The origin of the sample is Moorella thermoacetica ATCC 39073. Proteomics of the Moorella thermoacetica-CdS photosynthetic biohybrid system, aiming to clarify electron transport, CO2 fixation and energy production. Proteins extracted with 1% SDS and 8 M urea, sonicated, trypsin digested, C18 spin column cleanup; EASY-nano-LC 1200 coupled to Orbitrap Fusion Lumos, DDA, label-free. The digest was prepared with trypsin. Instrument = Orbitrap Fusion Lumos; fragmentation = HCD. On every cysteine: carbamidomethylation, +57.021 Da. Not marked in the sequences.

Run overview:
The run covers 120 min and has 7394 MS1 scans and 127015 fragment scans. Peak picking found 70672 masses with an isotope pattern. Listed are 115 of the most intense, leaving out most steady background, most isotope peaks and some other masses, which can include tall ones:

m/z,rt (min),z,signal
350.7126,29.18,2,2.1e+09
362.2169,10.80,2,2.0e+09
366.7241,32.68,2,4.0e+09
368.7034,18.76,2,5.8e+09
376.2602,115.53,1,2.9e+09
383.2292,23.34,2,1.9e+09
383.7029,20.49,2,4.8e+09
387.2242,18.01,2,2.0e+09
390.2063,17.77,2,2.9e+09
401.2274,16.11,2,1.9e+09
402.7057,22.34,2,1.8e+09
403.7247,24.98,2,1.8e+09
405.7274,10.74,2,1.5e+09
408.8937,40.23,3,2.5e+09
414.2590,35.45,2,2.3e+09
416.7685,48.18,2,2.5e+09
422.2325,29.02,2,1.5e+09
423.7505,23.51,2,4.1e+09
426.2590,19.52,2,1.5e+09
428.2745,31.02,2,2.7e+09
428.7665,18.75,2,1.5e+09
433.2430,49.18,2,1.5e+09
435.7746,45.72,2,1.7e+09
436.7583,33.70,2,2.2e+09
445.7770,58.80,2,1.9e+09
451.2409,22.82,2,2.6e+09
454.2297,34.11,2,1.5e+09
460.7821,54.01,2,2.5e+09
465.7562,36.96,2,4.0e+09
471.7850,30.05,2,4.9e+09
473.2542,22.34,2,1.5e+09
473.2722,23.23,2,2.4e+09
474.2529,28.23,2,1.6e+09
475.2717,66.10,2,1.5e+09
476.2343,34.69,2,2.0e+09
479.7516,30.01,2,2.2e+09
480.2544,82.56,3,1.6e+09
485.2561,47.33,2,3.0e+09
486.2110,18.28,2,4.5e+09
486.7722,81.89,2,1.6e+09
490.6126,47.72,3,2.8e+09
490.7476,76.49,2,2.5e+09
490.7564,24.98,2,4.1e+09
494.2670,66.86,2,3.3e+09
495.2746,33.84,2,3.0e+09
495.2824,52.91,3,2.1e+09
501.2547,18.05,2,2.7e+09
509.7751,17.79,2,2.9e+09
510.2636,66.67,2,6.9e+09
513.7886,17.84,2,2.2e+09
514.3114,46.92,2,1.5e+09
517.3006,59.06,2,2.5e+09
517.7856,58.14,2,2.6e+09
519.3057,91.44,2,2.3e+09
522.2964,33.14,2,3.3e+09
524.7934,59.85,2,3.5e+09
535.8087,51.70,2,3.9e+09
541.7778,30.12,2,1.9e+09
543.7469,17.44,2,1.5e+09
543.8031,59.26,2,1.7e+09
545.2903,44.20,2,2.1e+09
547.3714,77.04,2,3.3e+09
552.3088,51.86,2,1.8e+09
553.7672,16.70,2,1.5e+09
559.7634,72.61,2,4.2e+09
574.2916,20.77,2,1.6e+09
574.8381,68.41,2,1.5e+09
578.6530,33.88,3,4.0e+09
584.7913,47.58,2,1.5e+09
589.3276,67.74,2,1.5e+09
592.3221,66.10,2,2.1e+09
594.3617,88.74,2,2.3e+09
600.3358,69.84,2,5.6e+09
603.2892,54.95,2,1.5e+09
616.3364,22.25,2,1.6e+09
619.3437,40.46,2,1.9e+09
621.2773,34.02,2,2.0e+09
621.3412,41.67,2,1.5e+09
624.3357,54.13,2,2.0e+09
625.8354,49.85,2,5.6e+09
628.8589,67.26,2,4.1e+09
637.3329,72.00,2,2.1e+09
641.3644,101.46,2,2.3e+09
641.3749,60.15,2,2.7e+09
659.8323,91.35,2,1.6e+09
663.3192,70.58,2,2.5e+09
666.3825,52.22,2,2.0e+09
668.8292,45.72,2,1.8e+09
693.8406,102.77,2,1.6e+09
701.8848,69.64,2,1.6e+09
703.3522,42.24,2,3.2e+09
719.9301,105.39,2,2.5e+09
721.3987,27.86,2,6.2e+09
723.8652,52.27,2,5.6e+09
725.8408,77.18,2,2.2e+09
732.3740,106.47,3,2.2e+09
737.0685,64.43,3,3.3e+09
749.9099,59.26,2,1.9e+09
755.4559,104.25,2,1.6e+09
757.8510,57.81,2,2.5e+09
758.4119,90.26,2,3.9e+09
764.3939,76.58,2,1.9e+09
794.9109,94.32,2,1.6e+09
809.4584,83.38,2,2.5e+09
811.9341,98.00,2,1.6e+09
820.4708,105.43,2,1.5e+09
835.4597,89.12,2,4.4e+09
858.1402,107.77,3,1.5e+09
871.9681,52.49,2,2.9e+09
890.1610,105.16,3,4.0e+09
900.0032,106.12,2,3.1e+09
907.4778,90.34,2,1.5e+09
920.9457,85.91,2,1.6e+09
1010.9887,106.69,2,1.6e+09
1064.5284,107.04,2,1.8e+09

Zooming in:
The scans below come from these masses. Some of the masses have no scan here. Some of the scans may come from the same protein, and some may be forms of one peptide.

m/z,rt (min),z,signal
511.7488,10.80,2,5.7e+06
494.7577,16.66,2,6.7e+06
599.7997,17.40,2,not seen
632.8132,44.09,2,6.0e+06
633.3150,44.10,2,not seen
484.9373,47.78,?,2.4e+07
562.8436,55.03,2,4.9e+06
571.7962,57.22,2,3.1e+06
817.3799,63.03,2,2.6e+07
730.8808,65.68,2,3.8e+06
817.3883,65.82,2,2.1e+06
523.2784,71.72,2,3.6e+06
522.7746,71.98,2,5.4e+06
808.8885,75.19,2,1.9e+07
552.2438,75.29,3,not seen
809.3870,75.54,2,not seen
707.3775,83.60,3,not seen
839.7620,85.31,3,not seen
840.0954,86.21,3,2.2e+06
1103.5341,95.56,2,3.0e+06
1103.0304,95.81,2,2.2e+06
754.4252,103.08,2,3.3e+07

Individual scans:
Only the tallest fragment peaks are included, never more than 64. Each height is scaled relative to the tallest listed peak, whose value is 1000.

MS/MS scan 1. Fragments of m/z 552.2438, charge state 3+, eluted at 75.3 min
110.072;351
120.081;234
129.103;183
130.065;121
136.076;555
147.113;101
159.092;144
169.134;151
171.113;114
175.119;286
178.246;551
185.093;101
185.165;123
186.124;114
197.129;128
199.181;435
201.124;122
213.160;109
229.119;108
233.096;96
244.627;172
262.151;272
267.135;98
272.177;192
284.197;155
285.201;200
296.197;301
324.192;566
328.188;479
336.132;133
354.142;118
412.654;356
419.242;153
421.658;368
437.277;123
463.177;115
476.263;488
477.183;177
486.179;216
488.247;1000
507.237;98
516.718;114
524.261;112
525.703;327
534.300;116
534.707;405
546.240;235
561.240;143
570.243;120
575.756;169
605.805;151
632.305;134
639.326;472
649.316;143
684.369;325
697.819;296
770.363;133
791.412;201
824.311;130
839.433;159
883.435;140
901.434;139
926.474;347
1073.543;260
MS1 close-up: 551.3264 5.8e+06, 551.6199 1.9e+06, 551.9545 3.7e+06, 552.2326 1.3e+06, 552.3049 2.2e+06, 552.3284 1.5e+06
Ion assignments:
ion	m/z
y(1)	175.119
y(2)	262.151
y(4)	488.247
y(4)²⁺	244.627
y(6)	684.369
y(10)²⁺	575.756
y(11)²⁺	632.305
y(12)²⁺	697.819
a(2)	233.096
precursor-H2O³⁺	546.240
Peptide matches:
  EMMLAIDEPVPESR with a calcium ion in place of two protons (+37.947 Da) (unlocalised) - 90%
From: Carbamoyl phosphate synthase large chain (carB, Q2RK40)

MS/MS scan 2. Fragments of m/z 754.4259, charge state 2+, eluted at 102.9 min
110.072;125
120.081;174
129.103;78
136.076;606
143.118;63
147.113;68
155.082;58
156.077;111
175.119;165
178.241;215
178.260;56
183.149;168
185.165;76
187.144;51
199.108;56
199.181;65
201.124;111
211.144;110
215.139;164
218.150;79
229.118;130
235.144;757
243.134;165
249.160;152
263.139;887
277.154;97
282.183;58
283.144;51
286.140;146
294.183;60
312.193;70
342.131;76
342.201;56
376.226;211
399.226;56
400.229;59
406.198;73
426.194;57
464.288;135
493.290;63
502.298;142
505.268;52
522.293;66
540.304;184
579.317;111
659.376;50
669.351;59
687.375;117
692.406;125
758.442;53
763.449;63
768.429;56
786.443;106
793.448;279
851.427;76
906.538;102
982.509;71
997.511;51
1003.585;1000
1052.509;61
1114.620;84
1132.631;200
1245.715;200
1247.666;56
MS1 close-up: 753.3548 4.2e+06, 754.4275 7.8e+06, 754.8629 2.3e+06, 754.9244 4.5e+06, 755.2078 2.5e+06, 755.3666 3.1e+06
Ion assignments:
ion	m/z
y(1)	147.113
y(2)	218.150
y(4)	464.288
y(5)	579.317
y(6)	692.406
y(7)	793.448
y(8)	906.538
y(9)	1003.585
y(9)²⁺	502.298
y(10)	1132.631
y(11)	1245.715
b(2)	263.139
b(3)	376.226
b(4)	505.268
y(1)-H2O	129.103
y(2)-NH3	201.124
y(9)-H2O²⁺	493.290
y(10)-H2O	1114.620
a(2)	235.144
int PL-CO	183.149
int LT-CO	187.144
int PL	211.144
int LT	215.139
int LD	229.118
int LE	243.134
int YL-CO	249.160
int YL	277.154
int PLT-H2O	294.183
int PLT	312.193
int YLE	406.198
int PLTLD	540.304
int PLTLDF	687.375
immonium F	120.081
immonium Y	136.076
Peptide matches:
  VYLEPLTLDFVAK - 99%
From: Carbamoyl phosphate synthase large chain (carB, Q2RK40)

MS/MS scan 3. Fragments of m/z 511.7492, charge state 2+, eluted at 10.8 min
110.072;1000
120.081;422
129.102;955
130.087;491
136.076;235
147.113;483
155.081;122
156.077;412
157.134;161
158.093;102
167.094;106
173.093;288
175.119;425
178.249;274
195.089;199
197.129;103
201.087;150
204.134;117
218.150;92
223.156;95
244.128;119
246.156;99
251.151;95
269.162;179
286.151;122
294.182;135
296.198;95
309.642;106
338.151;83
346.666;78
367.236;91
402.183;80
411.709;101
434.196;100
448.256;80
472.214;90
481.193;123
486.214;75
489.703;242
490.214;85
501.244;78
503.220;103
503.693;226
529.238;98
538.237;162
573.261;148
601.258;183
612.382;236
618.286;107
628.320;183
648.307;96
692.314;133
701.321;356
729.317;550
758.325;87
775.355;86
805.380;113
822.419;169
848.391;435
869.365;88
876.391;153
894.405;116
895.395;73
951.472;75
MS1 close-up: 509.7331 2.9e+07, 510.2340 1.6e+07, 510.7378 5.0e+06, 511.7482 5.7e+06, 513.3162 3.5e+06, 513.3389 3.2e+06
Ion assignments:
ion	m/z
y(1)	147.113
y(2)	294.182
y(6)	822.419
y(6)²⁺	411.709
b(2)	201.087
b(4)	472.214
b(5)	601.258
b(6)	729.317
b(7)	876.391
y(1)-H2O	129.102
y(1)-NH3	130.087
y(6)-NH3	805.380
a(2)	173.093
a(5)	573.261
a(6)	701.321
a(7)	848.391
int DREQ	529.238
immonium F	120.081
Peptide matches:
  AEDREQFK - 99%
From: Carbamoyl phosphate synthase large chain (carB, Q2RK40)

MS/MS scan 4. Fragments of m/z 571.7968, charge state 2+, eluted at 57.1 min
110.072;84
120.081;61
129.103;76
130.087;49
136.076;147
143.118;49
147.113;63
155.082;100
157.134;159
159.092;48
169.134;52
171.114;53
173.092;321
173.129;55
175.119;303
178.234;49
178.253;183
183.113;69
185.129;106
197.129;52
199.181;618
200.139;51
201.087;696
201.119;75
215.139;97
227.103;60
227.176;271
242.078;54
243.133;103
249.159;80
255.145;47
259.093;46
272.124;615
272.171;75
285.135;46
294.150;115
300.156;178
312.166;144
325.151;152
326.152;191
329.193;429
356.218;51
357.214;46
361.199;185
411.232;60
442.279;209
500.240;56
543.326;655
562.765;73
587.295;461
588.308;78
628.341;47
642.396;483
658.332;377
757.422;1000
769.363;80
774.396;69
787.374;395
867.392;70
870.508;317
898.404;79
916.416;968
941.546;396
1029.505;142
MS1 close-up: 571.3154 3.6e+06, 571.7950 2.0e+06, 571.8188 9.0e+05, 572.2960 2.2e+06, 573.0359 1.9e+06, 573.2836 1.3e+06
Ion assignments:
ion	m/z
y(1)	175.119
y(2)	361.199
y(4)	587.295
y(4)²⁺	294.150
y(5)	658.332
y(6)	787.374
y(7)	916.416
y(8)	1029.505
b(2)	227.176
b(3)	356.218
y(6)-H2O	769.363
y(7)-H2O	898.404
a(2)	199.181
immonium W	159.092
Peptide matches:
  LLEEAPEWR - 99%
From: Glucosylglycerol-phosphate synthase (Moth_1367, Q2RIQ9)

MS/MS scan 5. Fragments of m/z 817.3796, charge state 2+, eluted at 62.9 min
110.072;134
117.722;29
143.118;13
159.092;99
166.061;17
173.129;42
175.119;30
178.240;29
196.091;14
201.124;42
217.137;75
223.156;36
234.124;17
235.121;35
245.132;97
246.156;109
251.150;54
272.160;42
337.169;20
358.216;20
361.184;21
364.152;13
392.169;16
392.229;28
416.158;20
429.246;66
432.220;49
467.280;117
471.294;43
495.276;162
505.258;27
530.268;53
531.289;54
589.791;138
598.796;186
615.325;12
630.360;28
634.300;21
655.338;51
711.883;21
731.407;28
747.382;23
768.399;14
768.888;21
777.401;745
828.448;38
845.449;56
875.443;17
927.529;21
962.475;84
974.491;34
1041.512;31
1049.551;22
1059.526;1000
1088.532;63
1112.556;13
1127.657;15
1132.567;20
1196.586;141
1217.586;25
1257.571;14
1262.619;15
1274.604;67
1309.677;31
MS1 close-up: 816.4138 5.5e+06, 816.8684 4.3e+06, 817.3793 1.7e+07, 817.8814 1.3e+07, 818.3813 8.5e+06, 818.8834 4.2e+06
Ion assignments: -
Peptide matches: no peptide assigned

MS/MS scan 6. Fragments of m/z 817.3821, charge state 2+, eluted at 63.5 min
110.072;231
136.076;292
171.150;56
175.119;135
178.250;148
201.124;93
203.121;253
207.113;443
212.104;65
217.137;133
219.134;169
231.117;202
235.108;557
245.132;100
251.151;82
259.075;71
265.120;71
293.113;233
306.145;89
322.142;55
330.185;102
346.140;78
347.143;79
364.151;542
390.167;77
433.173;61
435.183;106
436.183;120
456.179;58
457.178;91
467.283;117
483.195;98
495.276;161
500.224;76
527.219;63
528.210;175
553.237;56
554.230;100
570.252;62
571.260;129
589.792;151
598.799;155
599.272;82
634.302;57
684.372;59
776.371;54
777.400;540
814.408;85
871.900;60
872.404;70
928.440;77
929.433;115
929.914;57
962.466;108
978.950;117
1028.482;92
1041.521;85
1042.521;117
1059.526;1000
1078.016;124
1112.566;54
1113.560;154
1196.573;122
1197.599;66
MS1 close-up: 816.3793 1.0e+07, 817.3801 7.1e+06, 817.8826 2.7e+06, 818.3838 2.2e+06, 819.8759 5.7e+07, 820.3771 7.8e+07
Ion assignments:
ion	m/z
y(1)	175.119
y(6)	684.372
y(8)	928.440
y(9)	1041.521
y(10)	1112.566
b(2)-H2O	259.075
y(9) iso1	1042.521
y(10) iso1	1113.560
Peptide matches:
  EM[Oxidation]MLAIDEPVPESR picked at isotope +1 - 35%
  EMM[Oxidation]LAIDEPVPESR picked at isotope +1 - 5%
The doubt is over which residue is modified.
From: Carbamoyl phosphate synthase large chain (carB, Q2RK40), if the peptide is right

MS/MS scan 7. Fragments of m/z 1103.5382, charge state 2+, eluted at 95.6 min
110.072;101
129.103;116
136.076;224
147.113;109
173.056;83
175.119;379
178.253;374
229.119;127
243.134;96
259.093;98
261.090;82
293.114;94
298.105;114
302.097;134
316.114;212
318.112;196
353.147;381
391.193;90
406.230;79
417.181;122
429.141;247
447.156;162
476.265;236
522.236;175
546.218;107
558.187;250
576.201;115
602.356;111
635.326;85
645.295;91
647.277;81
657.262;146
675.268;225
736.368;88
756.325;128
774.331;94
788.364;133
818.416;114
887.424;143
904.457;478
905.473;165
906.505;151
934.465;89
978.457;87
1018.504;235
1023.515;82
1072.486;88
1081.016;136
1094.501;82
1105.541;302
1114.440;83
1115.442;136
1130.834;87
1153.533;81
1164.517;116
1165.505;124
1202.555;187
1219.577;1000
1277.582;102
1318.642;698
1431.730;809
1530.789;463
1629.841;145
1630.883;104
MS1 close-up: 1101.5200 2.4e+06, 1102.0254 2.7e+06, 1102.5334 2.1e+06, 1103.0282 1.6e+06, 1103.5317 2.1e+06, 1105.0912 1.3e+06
Ion assignments:
ion	m/z
y(1)	175.119
y(3)	391.193
y(4)	522.236
y(5)	635.326
y(6)	736.368
y(8)	904.457
y(9)	1018.504
y(10)	1105.541
y(11)	1219.577
y(12)	1318.642
y(13)	1431.730
y(14)	1530.789
b(2)	259.093
b(3)	316.114
b(4)	447.156
b(5)	576.201
b(6)	675.268
b(7)	774.331
b(8)	887.424
y(11)-NH3	1202.555
b(3)-H2O	298.105
b(4)-H2O	429.141
b(5)-H2O	558.187
b(6)-H2O	657.262
b(7)-H2O	756.325
a(6)	647.277
int EV	229.119
int ME	261.090
int EGM	318.112
int GMEV	417.181
Peptide matches:
  EEGMEVVLVNSNPATIMTDR picked at isotope +1 - 99%
From: Carbamoyl phosphate synthase large chain (carB, Q2RK40)

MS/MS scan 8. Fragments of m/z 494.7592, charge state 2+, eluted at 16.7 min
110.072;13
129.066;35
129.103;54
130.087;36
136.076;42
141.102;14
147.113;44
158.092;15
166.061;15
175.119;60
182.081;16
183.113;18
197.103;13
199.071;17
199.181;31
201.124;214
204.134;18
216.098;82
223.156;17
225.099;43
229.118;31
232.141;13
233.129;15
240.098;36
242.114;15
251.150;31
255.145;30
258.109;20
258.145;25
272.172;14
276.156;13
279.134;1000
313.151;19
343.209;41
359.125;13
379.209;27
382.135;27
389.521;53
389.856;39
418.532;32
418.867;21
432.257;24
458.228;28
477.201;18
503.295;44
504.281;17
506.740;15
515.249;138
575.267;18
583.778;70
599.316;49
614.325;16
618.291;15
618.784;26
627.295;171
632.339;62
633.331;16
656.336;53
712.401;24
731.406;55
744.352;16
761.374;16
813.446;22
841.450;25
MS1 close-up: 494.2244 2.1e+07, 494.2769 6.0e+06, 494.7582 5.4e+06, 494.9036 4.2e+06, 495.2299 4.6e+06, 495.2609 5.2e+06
Ion assignments:
ion	m/z
y(1)	175.119
y(2)	232.141
y(4)	432.257
y(5)	503.295
y(6)	632.339
y(7)	731.406
b(2)	258.109
y(1)-NH3	158.092
y(6)-H2O	614.325
y(8)-H2O	841.450
b(2)-H2O	240.098
Peptide matches:
  EQVEATVGR - 90%
From: Glucosylglycerol-phosphate synthase (Moth_1367, Q2RIQ9)

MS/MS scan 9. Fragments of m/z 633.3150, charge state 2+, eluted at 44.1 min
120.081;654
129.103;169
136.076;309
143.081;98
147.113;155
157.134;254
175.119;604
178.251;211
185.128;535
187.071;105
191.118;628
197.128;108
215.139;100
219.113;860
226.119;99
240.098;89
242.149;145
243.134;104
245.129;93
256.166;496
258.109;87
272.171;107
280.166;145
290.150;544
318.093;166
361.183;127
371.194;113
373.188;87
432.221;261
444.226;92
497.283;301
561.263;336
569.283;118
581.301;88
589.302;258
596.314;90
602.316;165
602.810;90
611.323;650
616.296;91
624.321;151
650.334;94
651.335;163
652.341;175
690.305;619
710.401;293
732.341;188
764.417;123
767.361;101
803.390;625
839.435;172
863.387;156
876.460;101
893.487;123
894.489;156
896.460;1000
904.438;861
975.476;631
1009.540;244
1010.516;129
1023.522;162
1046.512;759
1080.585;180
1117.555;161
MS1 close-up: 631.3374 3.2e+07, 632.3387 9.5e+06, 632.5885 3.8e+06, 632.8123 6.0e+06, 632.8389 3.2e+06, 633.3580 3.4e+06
Ion assignments:
ion	m/z
y(1)	175.119
y(4)	432.221
y(5)	561.263
y(6)	690.305
y(7)	803.390
y(9)	975.476
y(10)	1046.512
y(11)	1117.555
b(2)	219.113
b(3)	290.150
b(4)	361.183
b(9)	904.438
b(5)-H2O	444.226
a(2)	191.118
int AA	143.081
int GE	187.071
int TL-H2O	197.128
int TL	215.139
int EAG-H2O	240.098
int LE	243.134
int EAG	258.109
immonium F	120.081
Peptide matches:
  FAAATLEEAGER picked at isotope +1 - 99%
From: Glucosylglycerol-phosphate synthase (Moth_1367, Q2RIQ9)

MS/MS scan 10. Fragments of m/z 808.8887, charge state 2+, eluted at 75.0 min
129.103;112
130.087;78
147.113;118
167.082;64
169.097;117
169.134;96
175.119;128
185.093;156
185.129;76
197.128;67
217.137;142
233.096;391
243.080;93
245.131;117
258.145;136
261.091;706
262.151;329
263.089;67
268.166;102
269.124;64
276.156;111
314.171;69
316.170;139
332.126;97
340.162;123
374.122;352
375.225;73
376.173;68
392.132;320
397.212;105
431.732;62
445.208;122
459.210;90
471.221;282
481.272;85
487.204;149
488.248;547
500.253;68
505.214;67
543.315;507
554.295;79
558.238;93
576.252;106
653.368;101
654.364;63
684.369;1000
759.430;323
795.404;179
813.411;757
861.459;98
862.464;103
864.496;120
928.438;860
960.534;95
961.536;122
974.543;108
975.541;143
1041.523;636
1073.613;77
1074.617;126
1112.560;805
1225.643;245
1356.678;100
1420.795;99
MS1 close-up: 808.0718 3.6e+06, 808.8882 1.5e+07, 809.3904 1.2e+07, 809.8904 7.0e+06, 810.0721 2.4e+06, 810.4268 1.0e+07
Relative to scan 1, the neutral mass is about 37.95 Da lighter. Recurring here: that scan's y(1), y(2), y(4) and y(6).
Ion assignments:
ion	m/z
y(1)	175.119
y(2)	262.151
y(4)	488.248
y(6)	684.369
y(7)	813.411
y(8)	928.438
y(9)	1041.523
y(10)	1112.560
y(11)	1225.643
y(12)	1356.678
b(2)	261.091
b(3)	392.132
b(4)	505.214
b(5)	576.252
y(4)-NH3	471.221
y(7)-H2O	795.404
b(2)-H2O	243.080
b(3)-H2O	374.122
b(4)-H2O	487.204
b(5)-H2O	558.238
a(2)	233.096
int PV-CO	169.134
int LA	185.129
int PV	197.128
int ML-CO	217.137
int ML	245.131
int MM	263.089
int MLA	316.170
int MML	376.173
Peptide matches:
  EMMLAIDEPVPESR - 99%
From: Carbamoyl phosphate synthase large chain (carB, Q2RK40)

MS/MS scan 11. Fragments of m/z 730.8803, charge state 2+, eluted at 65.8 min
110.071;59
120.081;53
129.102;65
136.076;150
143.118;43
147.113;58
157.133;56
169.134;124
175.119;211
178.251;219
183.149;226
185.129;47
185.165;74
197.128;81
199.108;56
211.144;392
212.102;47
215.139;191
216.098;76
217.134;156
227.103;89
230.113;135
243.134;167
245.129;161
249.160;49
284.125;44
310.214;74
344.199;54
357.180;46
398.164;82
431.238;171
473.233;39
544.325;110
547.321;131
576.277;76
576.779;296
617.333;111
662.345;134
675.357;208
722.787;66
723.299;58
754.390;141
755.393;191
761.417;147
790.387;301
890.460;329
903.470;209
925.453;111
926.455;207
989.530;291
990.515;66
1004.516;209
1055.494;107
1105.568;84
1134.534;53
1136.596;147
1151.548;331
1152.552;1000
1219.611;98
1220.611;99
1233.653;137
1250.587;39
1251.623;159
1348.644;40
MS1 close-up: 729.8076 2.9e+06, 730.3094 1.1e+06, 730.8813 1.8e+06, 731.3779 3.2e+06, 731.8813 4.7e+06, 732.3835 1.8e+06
Ion assignments:
ion	m/z
y(1)	175.119
y(6)	754.390
y(8)	925.453
y(10)	1151.548
y(10)²⁺	576.277
b(2)	211.144
b(3)	310.214
a(2)	183.149
immonium F	120.081
immonium Y	136.076
Peptide matches:
  LPVPEGNPAYTFR - 90%
From: Glucosylglycerol-phosphate synthase (Moth_1367, Q2RIQ9)
Likely co-fragmented peptide: LENTTLDMLGQAR [z=2] - b(2) 243.134, b(3) 357.180, y(4) 431.238, y(6) 675.357, y(7) 790.387, y(8) 903.470, y(9) 1004.516, y(10) 1105.568, y(11) 1219.611

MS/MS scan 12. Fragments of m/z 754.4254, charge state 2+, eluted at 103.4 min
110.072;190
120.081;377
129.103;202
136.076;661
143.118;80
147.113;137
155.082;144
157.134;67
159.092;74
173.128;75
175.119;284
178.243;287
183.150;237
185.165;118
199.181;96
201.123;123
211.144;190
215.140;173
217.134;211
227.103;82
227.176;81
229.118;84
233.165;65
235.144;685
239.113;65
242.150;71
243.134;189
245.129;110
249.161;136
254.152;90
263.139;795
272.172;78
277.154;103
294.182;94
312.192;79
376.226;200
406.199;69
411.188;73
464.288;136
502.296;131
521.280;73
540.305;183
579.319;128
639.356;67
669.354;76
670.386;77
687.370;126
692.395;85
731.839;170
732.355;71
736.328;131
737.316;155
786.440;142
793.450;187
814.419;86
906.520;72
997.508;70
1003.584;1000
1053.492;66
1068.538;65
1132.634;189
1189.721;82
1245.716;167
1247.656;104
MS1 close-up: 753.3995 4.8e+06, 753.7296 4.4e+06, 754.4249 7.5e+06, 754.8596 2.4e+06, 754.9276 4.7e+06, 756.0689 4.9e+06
Same precursor as scan 2. Recurring here: scan 2's y(5), y(6), y(7), y(8), y(9), y(9)²⁺, y(10) and y(11).
Ion assignments:
ion	m/z
y(1)	147.113
y(4)	464.288
y(5)	579.319
y(6)	692.395
y(7)	793.450
y(8)	906.520
y(9)	1003.584
y(9)²⁺	502.296
y(10)	1132.634
y(11)	1245.716
b(2)	263.139
b(3)	376.226
y(1)-H2O	129.103
y(2)-NH3	201.123
b(2)-H2O	245.129
a(2)	235.144
int PL-CO	183.150
int PL	211.144
int LT	215.140
int EP	227.103
int LD	229.118
int LE	243.134
int YL-CO	249.161
int YL	277.154
int PLT-H2O	294.182
int PLT	312.192
int YLE	406.199
int PLTLD	540.305
int PLTLDF	687.370
immonium F	120.081
immonium Y	136.076
Peptide matches:
  VYLEPLTLDFVAK - 99%
From: Carbamoyl phosphate synthase large chain (carB, Q2RK40)

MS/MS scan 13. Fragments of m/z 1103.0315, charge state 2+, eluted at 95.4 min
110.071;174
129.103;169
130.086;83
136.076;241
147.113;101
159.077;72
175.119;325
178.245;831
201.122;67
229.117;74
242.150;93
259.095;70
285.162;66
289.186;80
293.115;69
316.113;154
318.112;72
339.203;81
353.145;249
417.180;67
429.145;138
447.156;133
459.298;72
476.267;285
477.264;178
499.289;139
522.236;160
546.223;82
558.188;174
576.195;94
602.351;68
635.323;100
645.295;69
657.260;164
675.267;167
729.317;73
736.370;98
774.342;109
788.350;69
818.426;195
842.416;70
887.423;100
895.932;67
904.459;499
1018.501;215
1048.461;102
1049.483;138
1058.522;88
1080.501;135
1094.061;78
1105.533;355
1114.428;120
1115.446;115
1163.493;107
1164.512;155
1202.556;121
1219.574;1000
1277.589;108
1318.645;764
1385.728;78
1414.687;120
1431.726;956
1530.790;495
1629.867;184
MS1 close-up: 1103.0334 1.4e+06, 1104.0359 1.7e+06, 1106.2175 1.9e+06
Ion assignments:
ion	m/z
y(1)	175.119
y(4)	522.236
y(5)	635.323
y(6)	736.370
y(8)	904.459
y(9)	1018.501
y(10)	1105.533
y(11)	1219.574
y(12)	1318.645
y(13)	1431.726
y(14)	1530.790
y(15)	1629.867
b(2)	259.095
b(3)	316.113
b(4)	447.156
b(5)	576.195
b(6)	675.267
b(7)	774.342
b(8)	887.423
y(11)-NH3	1202.556
b(4)-H2O	429.145
b(5)-H2O	558.188
b(6)-H2O	657.260
int EV-CO	201.122
int EV	229.117
int EGM	318.112
int GMEV	417.180
Peptide matches:
  EEGMEVVLVNSNPATIMTDR - 99%
From: Carbamoyl phosphate synthase large chain (carB, Q2RK40)

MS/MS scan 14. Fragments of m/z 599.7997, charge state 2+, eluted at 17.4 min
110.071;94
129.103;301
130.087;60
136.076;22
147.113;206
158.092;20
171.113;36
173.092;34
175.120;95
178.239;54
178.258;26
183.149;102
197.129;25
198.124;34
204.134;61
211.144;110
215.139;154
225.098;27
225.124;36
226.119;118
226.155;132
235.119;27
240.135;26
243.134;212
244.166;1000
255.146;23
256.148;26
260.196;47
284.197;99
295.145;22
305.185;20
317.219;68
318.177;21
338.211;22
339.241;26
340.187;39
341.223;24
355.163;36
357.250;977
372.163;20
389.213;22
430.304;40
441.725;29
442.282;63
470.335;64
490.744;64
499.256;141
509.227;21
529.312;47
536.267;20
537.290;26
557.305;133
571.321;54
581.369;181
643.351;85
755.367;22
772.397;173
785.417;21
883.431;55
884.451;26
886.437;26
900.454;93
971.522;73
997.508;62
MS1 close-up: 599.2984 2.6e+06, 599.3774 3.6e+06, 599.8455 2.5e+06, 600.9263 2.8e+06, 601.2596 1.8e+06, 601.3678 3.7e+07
Ion assignments:
ion	m/z
y(1)	175.120
y(4)	442.282
y(5)	529.312
y(6)	643.351
y(7)	772.397
y(8)	900.454
y(9)	997.508
y(9)²⁺	499.256
y(1)-NH3	158.092
y(5)-H2O²⁺	256.148
y(7)-NH3	755.367
y(8)-NH3	883.431
y(8)-H2O²⁺	441.725
y(9)-NH3²⁺	490.744
a(2)	173.092
Peptide matches:
  EAPQENSPGLR picked at isotope +1 - 99%
From: Glucosylglycerol-phosphate synthase (Moth_1367, Q2RIQ9)

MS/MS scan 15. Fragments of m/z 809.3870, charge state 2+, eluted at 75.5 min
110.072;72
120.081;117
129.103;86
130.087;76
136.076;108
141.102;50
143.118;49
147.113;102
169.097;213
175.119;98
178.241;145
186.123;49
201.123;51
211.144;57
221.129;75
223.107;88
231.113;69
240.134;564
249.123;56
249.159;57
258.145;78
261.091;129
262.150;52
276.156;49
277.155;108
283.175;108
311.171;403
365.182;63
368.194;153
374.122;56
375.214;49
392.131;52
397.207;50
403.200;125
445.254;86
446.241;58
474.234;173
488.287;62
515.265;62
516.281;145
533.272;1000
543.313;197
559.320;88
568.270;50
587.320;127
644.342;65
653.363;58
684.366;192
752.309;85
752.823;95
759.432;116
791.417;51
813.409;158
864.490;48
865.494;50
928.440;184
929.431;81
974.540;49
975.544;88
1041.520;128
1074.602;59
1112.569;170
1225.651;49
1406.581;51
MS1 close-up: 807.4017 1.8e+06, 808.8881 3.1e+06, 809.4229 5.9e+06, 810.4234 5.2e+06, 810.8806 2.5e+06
Ion assignments:
ion	m/z
y(1)	175.119
y(2)	262.150
y(5)	587.320
y(6)	684.366
y(7)	813.409
y(8)	928.440
y(9)	1041.520
y(10)	1112.569
y(11)	1225.651
b(2)	261.091
b(3)	392.131
b(3)-H2O	374.122
Peptide matches:
  EMMLAIDEPVPESR picked at isotope +1 - 99%
From: Carbamoyl phosphate synthase large chain (carB, Q2RK40)

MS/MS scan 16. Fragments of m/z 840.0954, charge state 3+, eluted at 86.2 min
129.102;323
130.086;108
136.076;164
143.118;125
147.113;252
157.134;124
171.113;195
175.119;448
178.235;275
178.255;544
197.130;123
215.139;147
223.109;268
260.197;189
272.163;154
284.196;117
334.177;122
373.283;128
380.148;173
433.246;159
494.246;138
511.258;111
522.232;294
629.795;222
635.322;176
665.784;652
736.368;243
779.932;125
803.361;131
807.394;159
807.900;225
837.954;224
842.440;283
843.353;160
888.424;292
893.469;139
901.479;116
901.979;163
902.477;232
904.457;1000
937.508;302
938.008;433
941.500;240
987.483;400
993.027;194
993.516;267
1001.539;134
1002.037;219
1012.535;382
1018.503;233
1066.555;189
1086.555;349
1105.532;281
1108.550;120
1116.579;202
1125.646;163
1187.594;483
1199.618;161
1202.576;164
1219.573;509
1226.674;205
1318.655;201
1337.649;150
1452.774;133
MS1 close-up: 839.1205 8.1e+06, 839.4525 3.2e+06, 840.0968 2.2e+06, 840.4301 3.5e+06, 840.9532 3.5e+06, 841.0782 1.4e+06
Ion assignments:
ion	m/z
y(1)	175.119
y(4)	522.232
y(5)	635.322
y(6)	736.368
y(7)	807.394
y(8)	904.457
y(9)	1018.503
y(10)	1105.532
y(11)	1219.573
y(12)	1318.655
b(8)	888.424
b(9)	987.483
b(9)²⁺	494.246
b(10)	1086.555
b(11)	1199.618
a(2)	157.134
Peptide matches:
  ALKEEGMEVVLVNSNPATIMTDR picked at isotope +1 - 99%
From: Carbamoyl phosphate synthase large chain (carB, Q2RK40)

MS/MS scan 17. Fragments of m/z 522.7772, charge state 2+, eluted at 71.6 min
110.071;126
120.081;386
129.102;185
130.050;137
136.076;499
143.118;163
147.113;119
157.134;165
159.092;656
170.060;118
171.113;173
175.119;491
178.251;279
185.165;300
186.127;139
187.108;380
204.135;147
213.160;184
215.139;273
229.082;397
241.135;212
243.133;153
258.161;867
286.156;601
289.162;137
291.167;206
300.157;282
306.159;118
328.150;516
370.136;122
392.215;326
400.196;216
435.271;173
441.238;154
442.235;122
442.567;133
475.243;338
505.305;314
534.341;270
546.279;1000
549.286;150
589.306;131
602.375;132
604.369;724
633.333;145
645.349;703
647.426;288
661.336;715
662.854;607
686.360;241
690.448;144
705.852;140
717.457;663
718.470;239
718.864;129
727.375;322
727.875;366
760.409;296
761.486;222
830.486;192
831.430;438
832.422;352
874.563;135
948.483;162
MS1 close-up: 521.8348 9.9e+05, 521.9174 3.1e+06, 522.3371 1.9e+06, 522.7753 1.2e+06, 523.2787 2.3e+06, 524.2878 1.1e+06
Ion assignments:
ion	m/z
y(1)	175.119
y(3)	289.162
y(4)	475.243
y(5)	546.279
y(6)	645.349
y(7)	831.430
b(4)	400.196
a(3)	186.127
immonium W	159.092
Peptide matches:
  GGVWVAWGGR - 90%
From: Glucosylglycerol-phosphate synthase (Moth_1367, Q2RIQ9)

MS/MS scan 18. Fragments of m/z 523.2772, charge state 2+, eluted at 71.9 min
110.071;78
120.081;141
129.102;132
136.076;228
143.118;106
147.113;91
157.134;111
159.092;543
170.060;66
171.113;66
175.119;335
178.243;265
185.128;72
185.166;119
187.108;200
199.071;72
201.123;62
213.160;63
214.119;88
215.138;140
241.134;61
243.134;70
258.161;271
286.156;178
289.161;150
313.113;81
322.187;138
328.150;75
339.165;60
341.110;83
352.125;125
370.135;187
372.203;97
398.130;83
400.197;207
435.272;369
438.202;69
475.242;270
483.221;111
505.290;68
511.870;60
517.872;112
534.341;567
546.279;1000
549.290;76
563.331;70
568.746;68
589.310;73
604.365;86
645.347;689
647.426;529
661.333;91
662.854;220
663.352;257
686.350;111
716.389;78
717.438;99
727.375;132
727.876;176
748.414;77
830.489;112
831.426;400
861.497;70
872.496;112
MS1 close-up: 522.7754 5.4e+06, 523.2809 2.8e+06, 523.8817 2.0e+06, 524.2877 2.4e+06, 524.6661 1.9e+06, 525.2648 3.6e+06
Ion assignments:
ion	m/z
y(1)	175.119
y(3)	289.161
y(4)	475.242
y(5)	546.279
y(6)	645.347
y(7)	831.426
b(3)	214.119
b(4)	400.197
a(4)	372.203
immonium W	159.092
Peptide matches:
  GGVWVAWGGR picked at isotope +1 - 99%
From: Glucosylglycerol-phosphate synthase (Moth_1367, Q2RIQ9)

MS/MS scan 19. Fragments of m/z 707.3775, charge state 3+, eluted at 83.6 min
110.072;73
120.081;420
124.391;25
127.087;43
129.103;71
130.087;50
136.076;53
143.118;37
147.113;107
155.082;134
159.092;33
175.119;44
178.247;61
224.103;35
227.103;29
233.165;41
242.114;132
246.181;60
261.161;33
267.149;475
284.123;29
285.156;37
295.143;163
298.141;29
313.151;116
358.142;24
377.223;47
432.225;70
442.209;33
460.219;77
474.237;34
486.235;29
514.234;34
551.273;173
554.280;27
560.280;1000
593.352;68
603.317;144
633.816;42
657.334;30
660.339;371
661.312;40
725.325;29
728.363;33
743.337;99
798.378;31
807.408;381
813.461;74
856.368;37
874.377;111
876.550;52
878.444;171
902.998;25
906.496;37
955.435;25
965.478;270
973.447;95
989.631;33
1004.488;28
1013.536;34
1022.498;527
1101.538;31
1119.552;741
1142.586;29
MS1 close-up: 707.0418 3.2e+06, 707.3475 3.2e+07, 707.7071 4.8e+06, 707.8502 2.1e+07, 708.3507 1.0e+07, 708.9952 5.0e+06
Ion assignments:
ion	m/z
y(1)	175.119
y(5)	593.352
y(8)	876.550
y(9)	989.631
b(3)-H2O	298.141
immonium H	110.072
immonium Y	136.076
immonium W	159.092
Peptide matches:
  DTVWVNDYHLALVPAHLR picked at isotope +1 - 35%
From: Glucosylglycerol-phosphate synthase (Moth_1367, Q2RIQ9), if the peptide is right

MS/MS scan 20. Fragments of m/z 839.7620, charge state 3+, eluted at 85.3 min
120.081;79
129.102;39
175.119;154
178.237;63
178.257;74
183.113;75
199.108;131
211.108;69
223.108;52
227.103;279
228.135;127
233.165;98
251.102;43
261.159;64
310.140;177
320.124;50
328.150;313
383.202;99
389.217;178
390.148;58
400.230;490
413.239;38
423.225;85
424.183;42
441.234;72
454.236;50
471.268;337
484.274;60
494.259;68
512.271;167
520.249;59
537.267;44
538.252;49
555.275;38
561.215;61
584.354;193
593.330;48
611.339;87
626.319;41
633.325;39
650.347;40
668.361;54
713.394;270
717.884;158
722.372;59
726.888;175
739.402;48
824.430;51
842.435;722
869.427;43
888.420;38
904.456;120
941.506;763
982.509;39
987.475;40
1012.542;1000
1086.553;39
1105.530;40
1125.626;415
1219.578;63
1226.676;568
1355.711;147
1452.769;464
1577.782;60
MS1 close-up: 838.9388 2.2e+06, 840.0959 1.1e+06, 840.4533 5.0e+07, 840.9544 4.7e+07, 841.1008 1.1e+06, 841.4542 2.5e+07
Against scan 13, the neutral mass is about 312.22 Da heavier. The peaks in common include scan 13's y(1), y(8), y(10) and y(11). Moved by the same mass: scan 13's b(5) to 888.420 (b(8) here), b(6) to 987.475 (b(9) here), b(7) to 1086.553 (b(10) here).
Ion assignments:
ion	m/z
y(1)	175.119
y(8)	904.456
y(10)	1105.530
y(11)	1219.578
b(8)	888.420
b(9)	987.475
b(10)	1086.553
Peptide matches:
  ALKEEGMEVVLVNSNPATIMTDR - 90%
From: Carbamoyl phosphate synthase large chain (carB, Q2RK40)
Likely co-fragmented peptide: LNPETLAVEELAPQR [z=2] - b(2) 228.135, y(3) 400.230, y(4) 471.268, b(5) 555.275, y(5) 584.354, b(6) 668.361, y(6) 713.394, b(7) 739.402, y(7) 842.435, y(8) 941.506, y(9) 1012.542, y(10) 1125.626, y(11) 1226.676, y(12) 1355.711, y(13) 1452.769

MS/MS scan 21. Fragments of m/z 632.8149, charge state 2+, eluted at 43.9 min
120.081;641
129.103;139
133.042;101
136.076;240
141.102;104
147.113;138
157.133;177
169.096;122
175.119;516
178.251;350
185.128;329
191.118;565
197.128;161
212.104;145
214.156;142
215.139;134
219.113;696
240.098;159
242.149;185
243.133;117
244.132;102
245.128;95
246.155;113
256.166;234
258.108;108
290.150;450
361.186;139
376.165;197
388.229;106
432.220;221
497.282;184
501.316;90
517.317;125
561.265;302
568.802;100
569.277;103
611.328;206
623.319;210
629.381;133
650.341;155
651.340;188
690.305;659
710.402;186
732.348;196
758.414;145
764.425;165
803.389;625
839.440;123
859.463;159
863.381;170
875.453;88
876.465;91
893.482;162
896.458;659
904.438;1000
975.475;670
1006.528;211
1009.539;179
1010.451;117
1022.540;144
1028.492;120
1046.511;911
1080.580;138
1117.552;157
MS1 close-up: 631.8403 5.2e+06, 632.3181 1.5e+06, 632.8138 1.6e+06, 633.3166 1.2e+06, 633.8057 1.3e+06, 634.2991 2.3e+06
Ion assignments:
ion	m/z
y(1)	175.119
y(4)	432.220
y(5)	561.265
y(6)	690.305
y(7)	803.389
y(9)	975.475
y(10)	1046.511
y(11)	1117.552
b(2)	219.113
b(3)	290.150
b(4)	361.186
b(9)	904.438
y(10)-H2O	1028.492
a(2)	191.118
int TL-H2O	197.128
int TL	215.139
int LE	243.133
int AAT	244.132
immonium F	120.081
Peptide matches:
  FAAATLEEAGER - 99%
From: Glucosylglycerol-phosphate synthase (Moth_1367, Q2RIQ9)
Likely co-fragmented peptide: QEFTEQIGGVR [z=2] - b(2) 258.108, y(4) 388.229, y(5) 501.316, y(7) 758.414, y(8) 859.463, y(9) 1006.528

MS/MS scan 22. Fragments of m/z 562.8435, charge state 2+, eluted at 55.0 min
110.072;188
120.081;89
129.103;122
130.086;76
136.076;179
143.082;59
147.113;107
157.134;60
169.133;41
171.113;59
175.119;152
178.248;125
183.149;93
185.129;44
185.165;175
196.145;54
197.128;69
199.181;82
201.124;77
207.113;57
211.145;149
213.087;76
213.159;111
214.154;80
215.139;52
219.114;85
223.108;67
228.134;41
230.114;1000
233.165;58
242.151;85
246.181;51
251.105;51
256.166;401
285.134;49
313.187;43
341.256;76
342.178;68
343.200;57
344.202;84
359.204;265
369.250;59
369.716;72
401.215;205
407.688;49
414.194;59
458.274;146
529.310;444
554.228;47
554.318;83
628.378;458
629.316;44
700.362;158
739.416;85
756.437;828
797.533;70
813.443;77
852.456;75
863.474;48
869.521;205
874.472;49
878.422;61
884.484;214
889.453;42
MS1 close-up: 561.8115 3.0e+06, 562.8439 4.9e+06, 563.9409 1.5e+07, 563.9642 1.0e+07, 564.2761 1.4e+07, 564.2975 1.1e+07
Ion assignments:
ion	m/z
y(1)	175.119
y(3)	359.204
y(4)	458.274
y(5)	529.310
y(6)	628.378
y(7)	756.437
y(8)	869.521
b(2)	143.082
b(3)	256.166
b(4)	369.250
y(3)-NH3	342.178
y(7)-NH3	739.416
y(7)-H2O²⁺	369.716
a(4)	341.256
Peptide matches:
  AALIQVAVPSR - 99%
From: Glucosylglycerol-phosphate synthase (Moth_1367, Q2RIQ9)
Likely co-fragmented peptide: QIALAIDPER [z=2] - b(2) 242.151, b(3) 313.187, y(3) 401.215, y(6) 700.362, y(7) 813.443, y(8) 884.484

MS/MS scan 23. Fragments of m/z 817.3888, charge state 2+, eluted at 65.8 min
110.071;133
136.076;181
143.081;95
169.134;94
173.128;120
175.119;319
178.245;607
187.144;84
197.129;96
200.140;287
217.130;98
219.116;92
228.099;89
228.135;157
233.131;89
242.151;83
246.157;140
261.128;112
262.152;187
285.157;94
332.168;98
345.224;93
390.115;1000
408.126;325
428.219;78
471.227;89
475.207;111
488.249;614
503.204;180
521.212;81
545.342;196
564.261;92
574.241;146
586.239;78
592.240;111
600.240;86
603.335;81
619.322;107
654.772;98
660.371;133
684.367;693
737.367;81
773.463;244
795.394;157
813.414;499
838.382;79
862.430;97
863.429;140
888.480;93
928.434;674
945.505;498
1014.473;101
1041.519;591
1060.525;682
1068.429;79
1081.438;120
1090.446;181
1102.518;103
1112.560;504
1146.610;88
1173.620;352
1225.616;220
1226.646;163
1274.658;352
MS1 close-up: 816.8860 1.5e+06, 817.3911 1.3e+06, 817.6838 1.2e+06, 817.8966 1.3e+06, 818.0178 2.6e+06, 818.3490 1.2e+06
Ion assignments:
ion	m/z
y(1)	175.119
y(2)	262.152
y(4)	488.249
y(6)	684.367
y(7)	813.414
y(8)	928.434
y(9)	1041.519
y(10)	1112.560
b(3)	408.126
b(4)	521.212
b(5)	592.240
y(4)-NH3	471.227
y(7)-H2O	795.394
b(3)-H2O	390.115
b(4)-H2O	503.204
b(5)-H2O	574.241
int PV-CO	169.134
int PV	197.129
int M[Oxidation]L-CO	233.131
int M[Oxidation]L	261.128
Peptide matches:
  EMM[Oxidation]LAIDEPVPESR picked at isotope +1 - 90%
  EM[Oxidation]MLAIDEPVPESR picked at isotope +1 - 5%
The doubt is over which residue is modified.
From: Carbamoyl phosphate synthase large chain (carB, Q2RK40)

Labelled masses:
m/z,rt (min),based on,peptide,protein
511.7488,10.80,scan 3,AEDREQFK,carB
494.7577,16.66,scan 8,EQVEATVGR,Glucosylglycerol-phosphate synthase (Q2RIQ9)
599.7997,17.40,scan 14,EAPQENSPGLR picked at isotope +1,Glucosylglycerol-phosphate synthase (Q2RIQ9)
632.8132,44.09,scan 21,FAAATLEEAGER,Glucosylglycerol-phosphate synthase (Q2RIQ9)
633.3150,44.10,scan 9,FAAATLEEAGER picked at isotope +1,Glucosylglycerol-phosphate synthase (Q2RIQ9)
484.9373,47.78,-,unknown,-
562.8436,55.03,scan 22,AALIQVAVPSR,Glucosylglycerol-phosphate synthase (Q2RIQ9)
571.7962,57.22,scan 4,LLEEAPEWR,Glucosylglycerol-phosphate synthase (Q2RIQ9)
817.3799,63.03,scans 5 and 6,EM[Oxidation]MLAIDEPVPESR picked at isotope +1 (only a guess),"carB, if the peptide is right"
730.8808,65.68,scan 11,LPVPEGNPAYTFR,Glucosylglycerol-phosphate synthase (Q2RIQ9)
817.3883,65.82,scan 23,EMM[Oxidation]LAIDEPVPESR picked at isotope +1 (site uncertain),carB
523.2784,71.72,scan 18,GGVWVAWGGR picked at isotope +1,Glucosylglycerol-phosphate synthase (Q2RIQ9)
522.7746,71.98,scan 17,GGVWVAWGGR,Glucosylglycerol-phosphate synthase (Q2RIQ9)
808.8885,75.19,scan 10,EMMLAIDEPVPESR,carB
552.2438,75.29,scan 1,EMMLAIDEPVPESR with a calcium ion in place of two protons (+37.947 Da) (unlocalised),carB
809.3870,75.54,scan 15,EMMLAIDEPVPESR picked at isotope +1,carB
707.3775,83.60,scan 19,DTVWVNDYHLALVPAHLR picked at isotope +1 (only a guess),"Glucosylglycerol-phosphate synthase (Q2RIQ9), if the peptide is right"
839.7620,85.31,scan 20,ALKEEGMEVVLVNSNPATIMTDR,carB
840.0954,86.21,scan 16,ALKEEGMEVVLVNSNPATIMTDR picked at isotope +1,carB
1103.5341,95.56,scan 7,EEGMEVVLVNSNPATIMTDR picked at isotope +1,carB
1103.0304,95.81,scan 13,EEGMEVVLVNSNPATIMTDR,carB
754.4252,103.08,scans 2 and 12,VYLEPLTLDFVAK,carB

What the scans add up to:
- Scans 1, 2, 3, 7, 10, 12, 13, 15, 16, 20 and 23: 5 peptides of Carbamoyl phosphate synthase large chain (carB, Q2RK40). These scans cover residues 26-48, 54-66 and 116-137 of its 1063 residues. Scan 6 may belong here too.
- Scans 4, 8, 9, 11, 14, 17, 18, 21 and 22: 7 peptides of Glucosylglycerol-phosphate synthase (Moth_1367, Q2RIQ9). These scans cover residues 48-81, 130-141, 299-307, 310-320 and 331-339 of its 485 residues. Scan 19 may belong here too.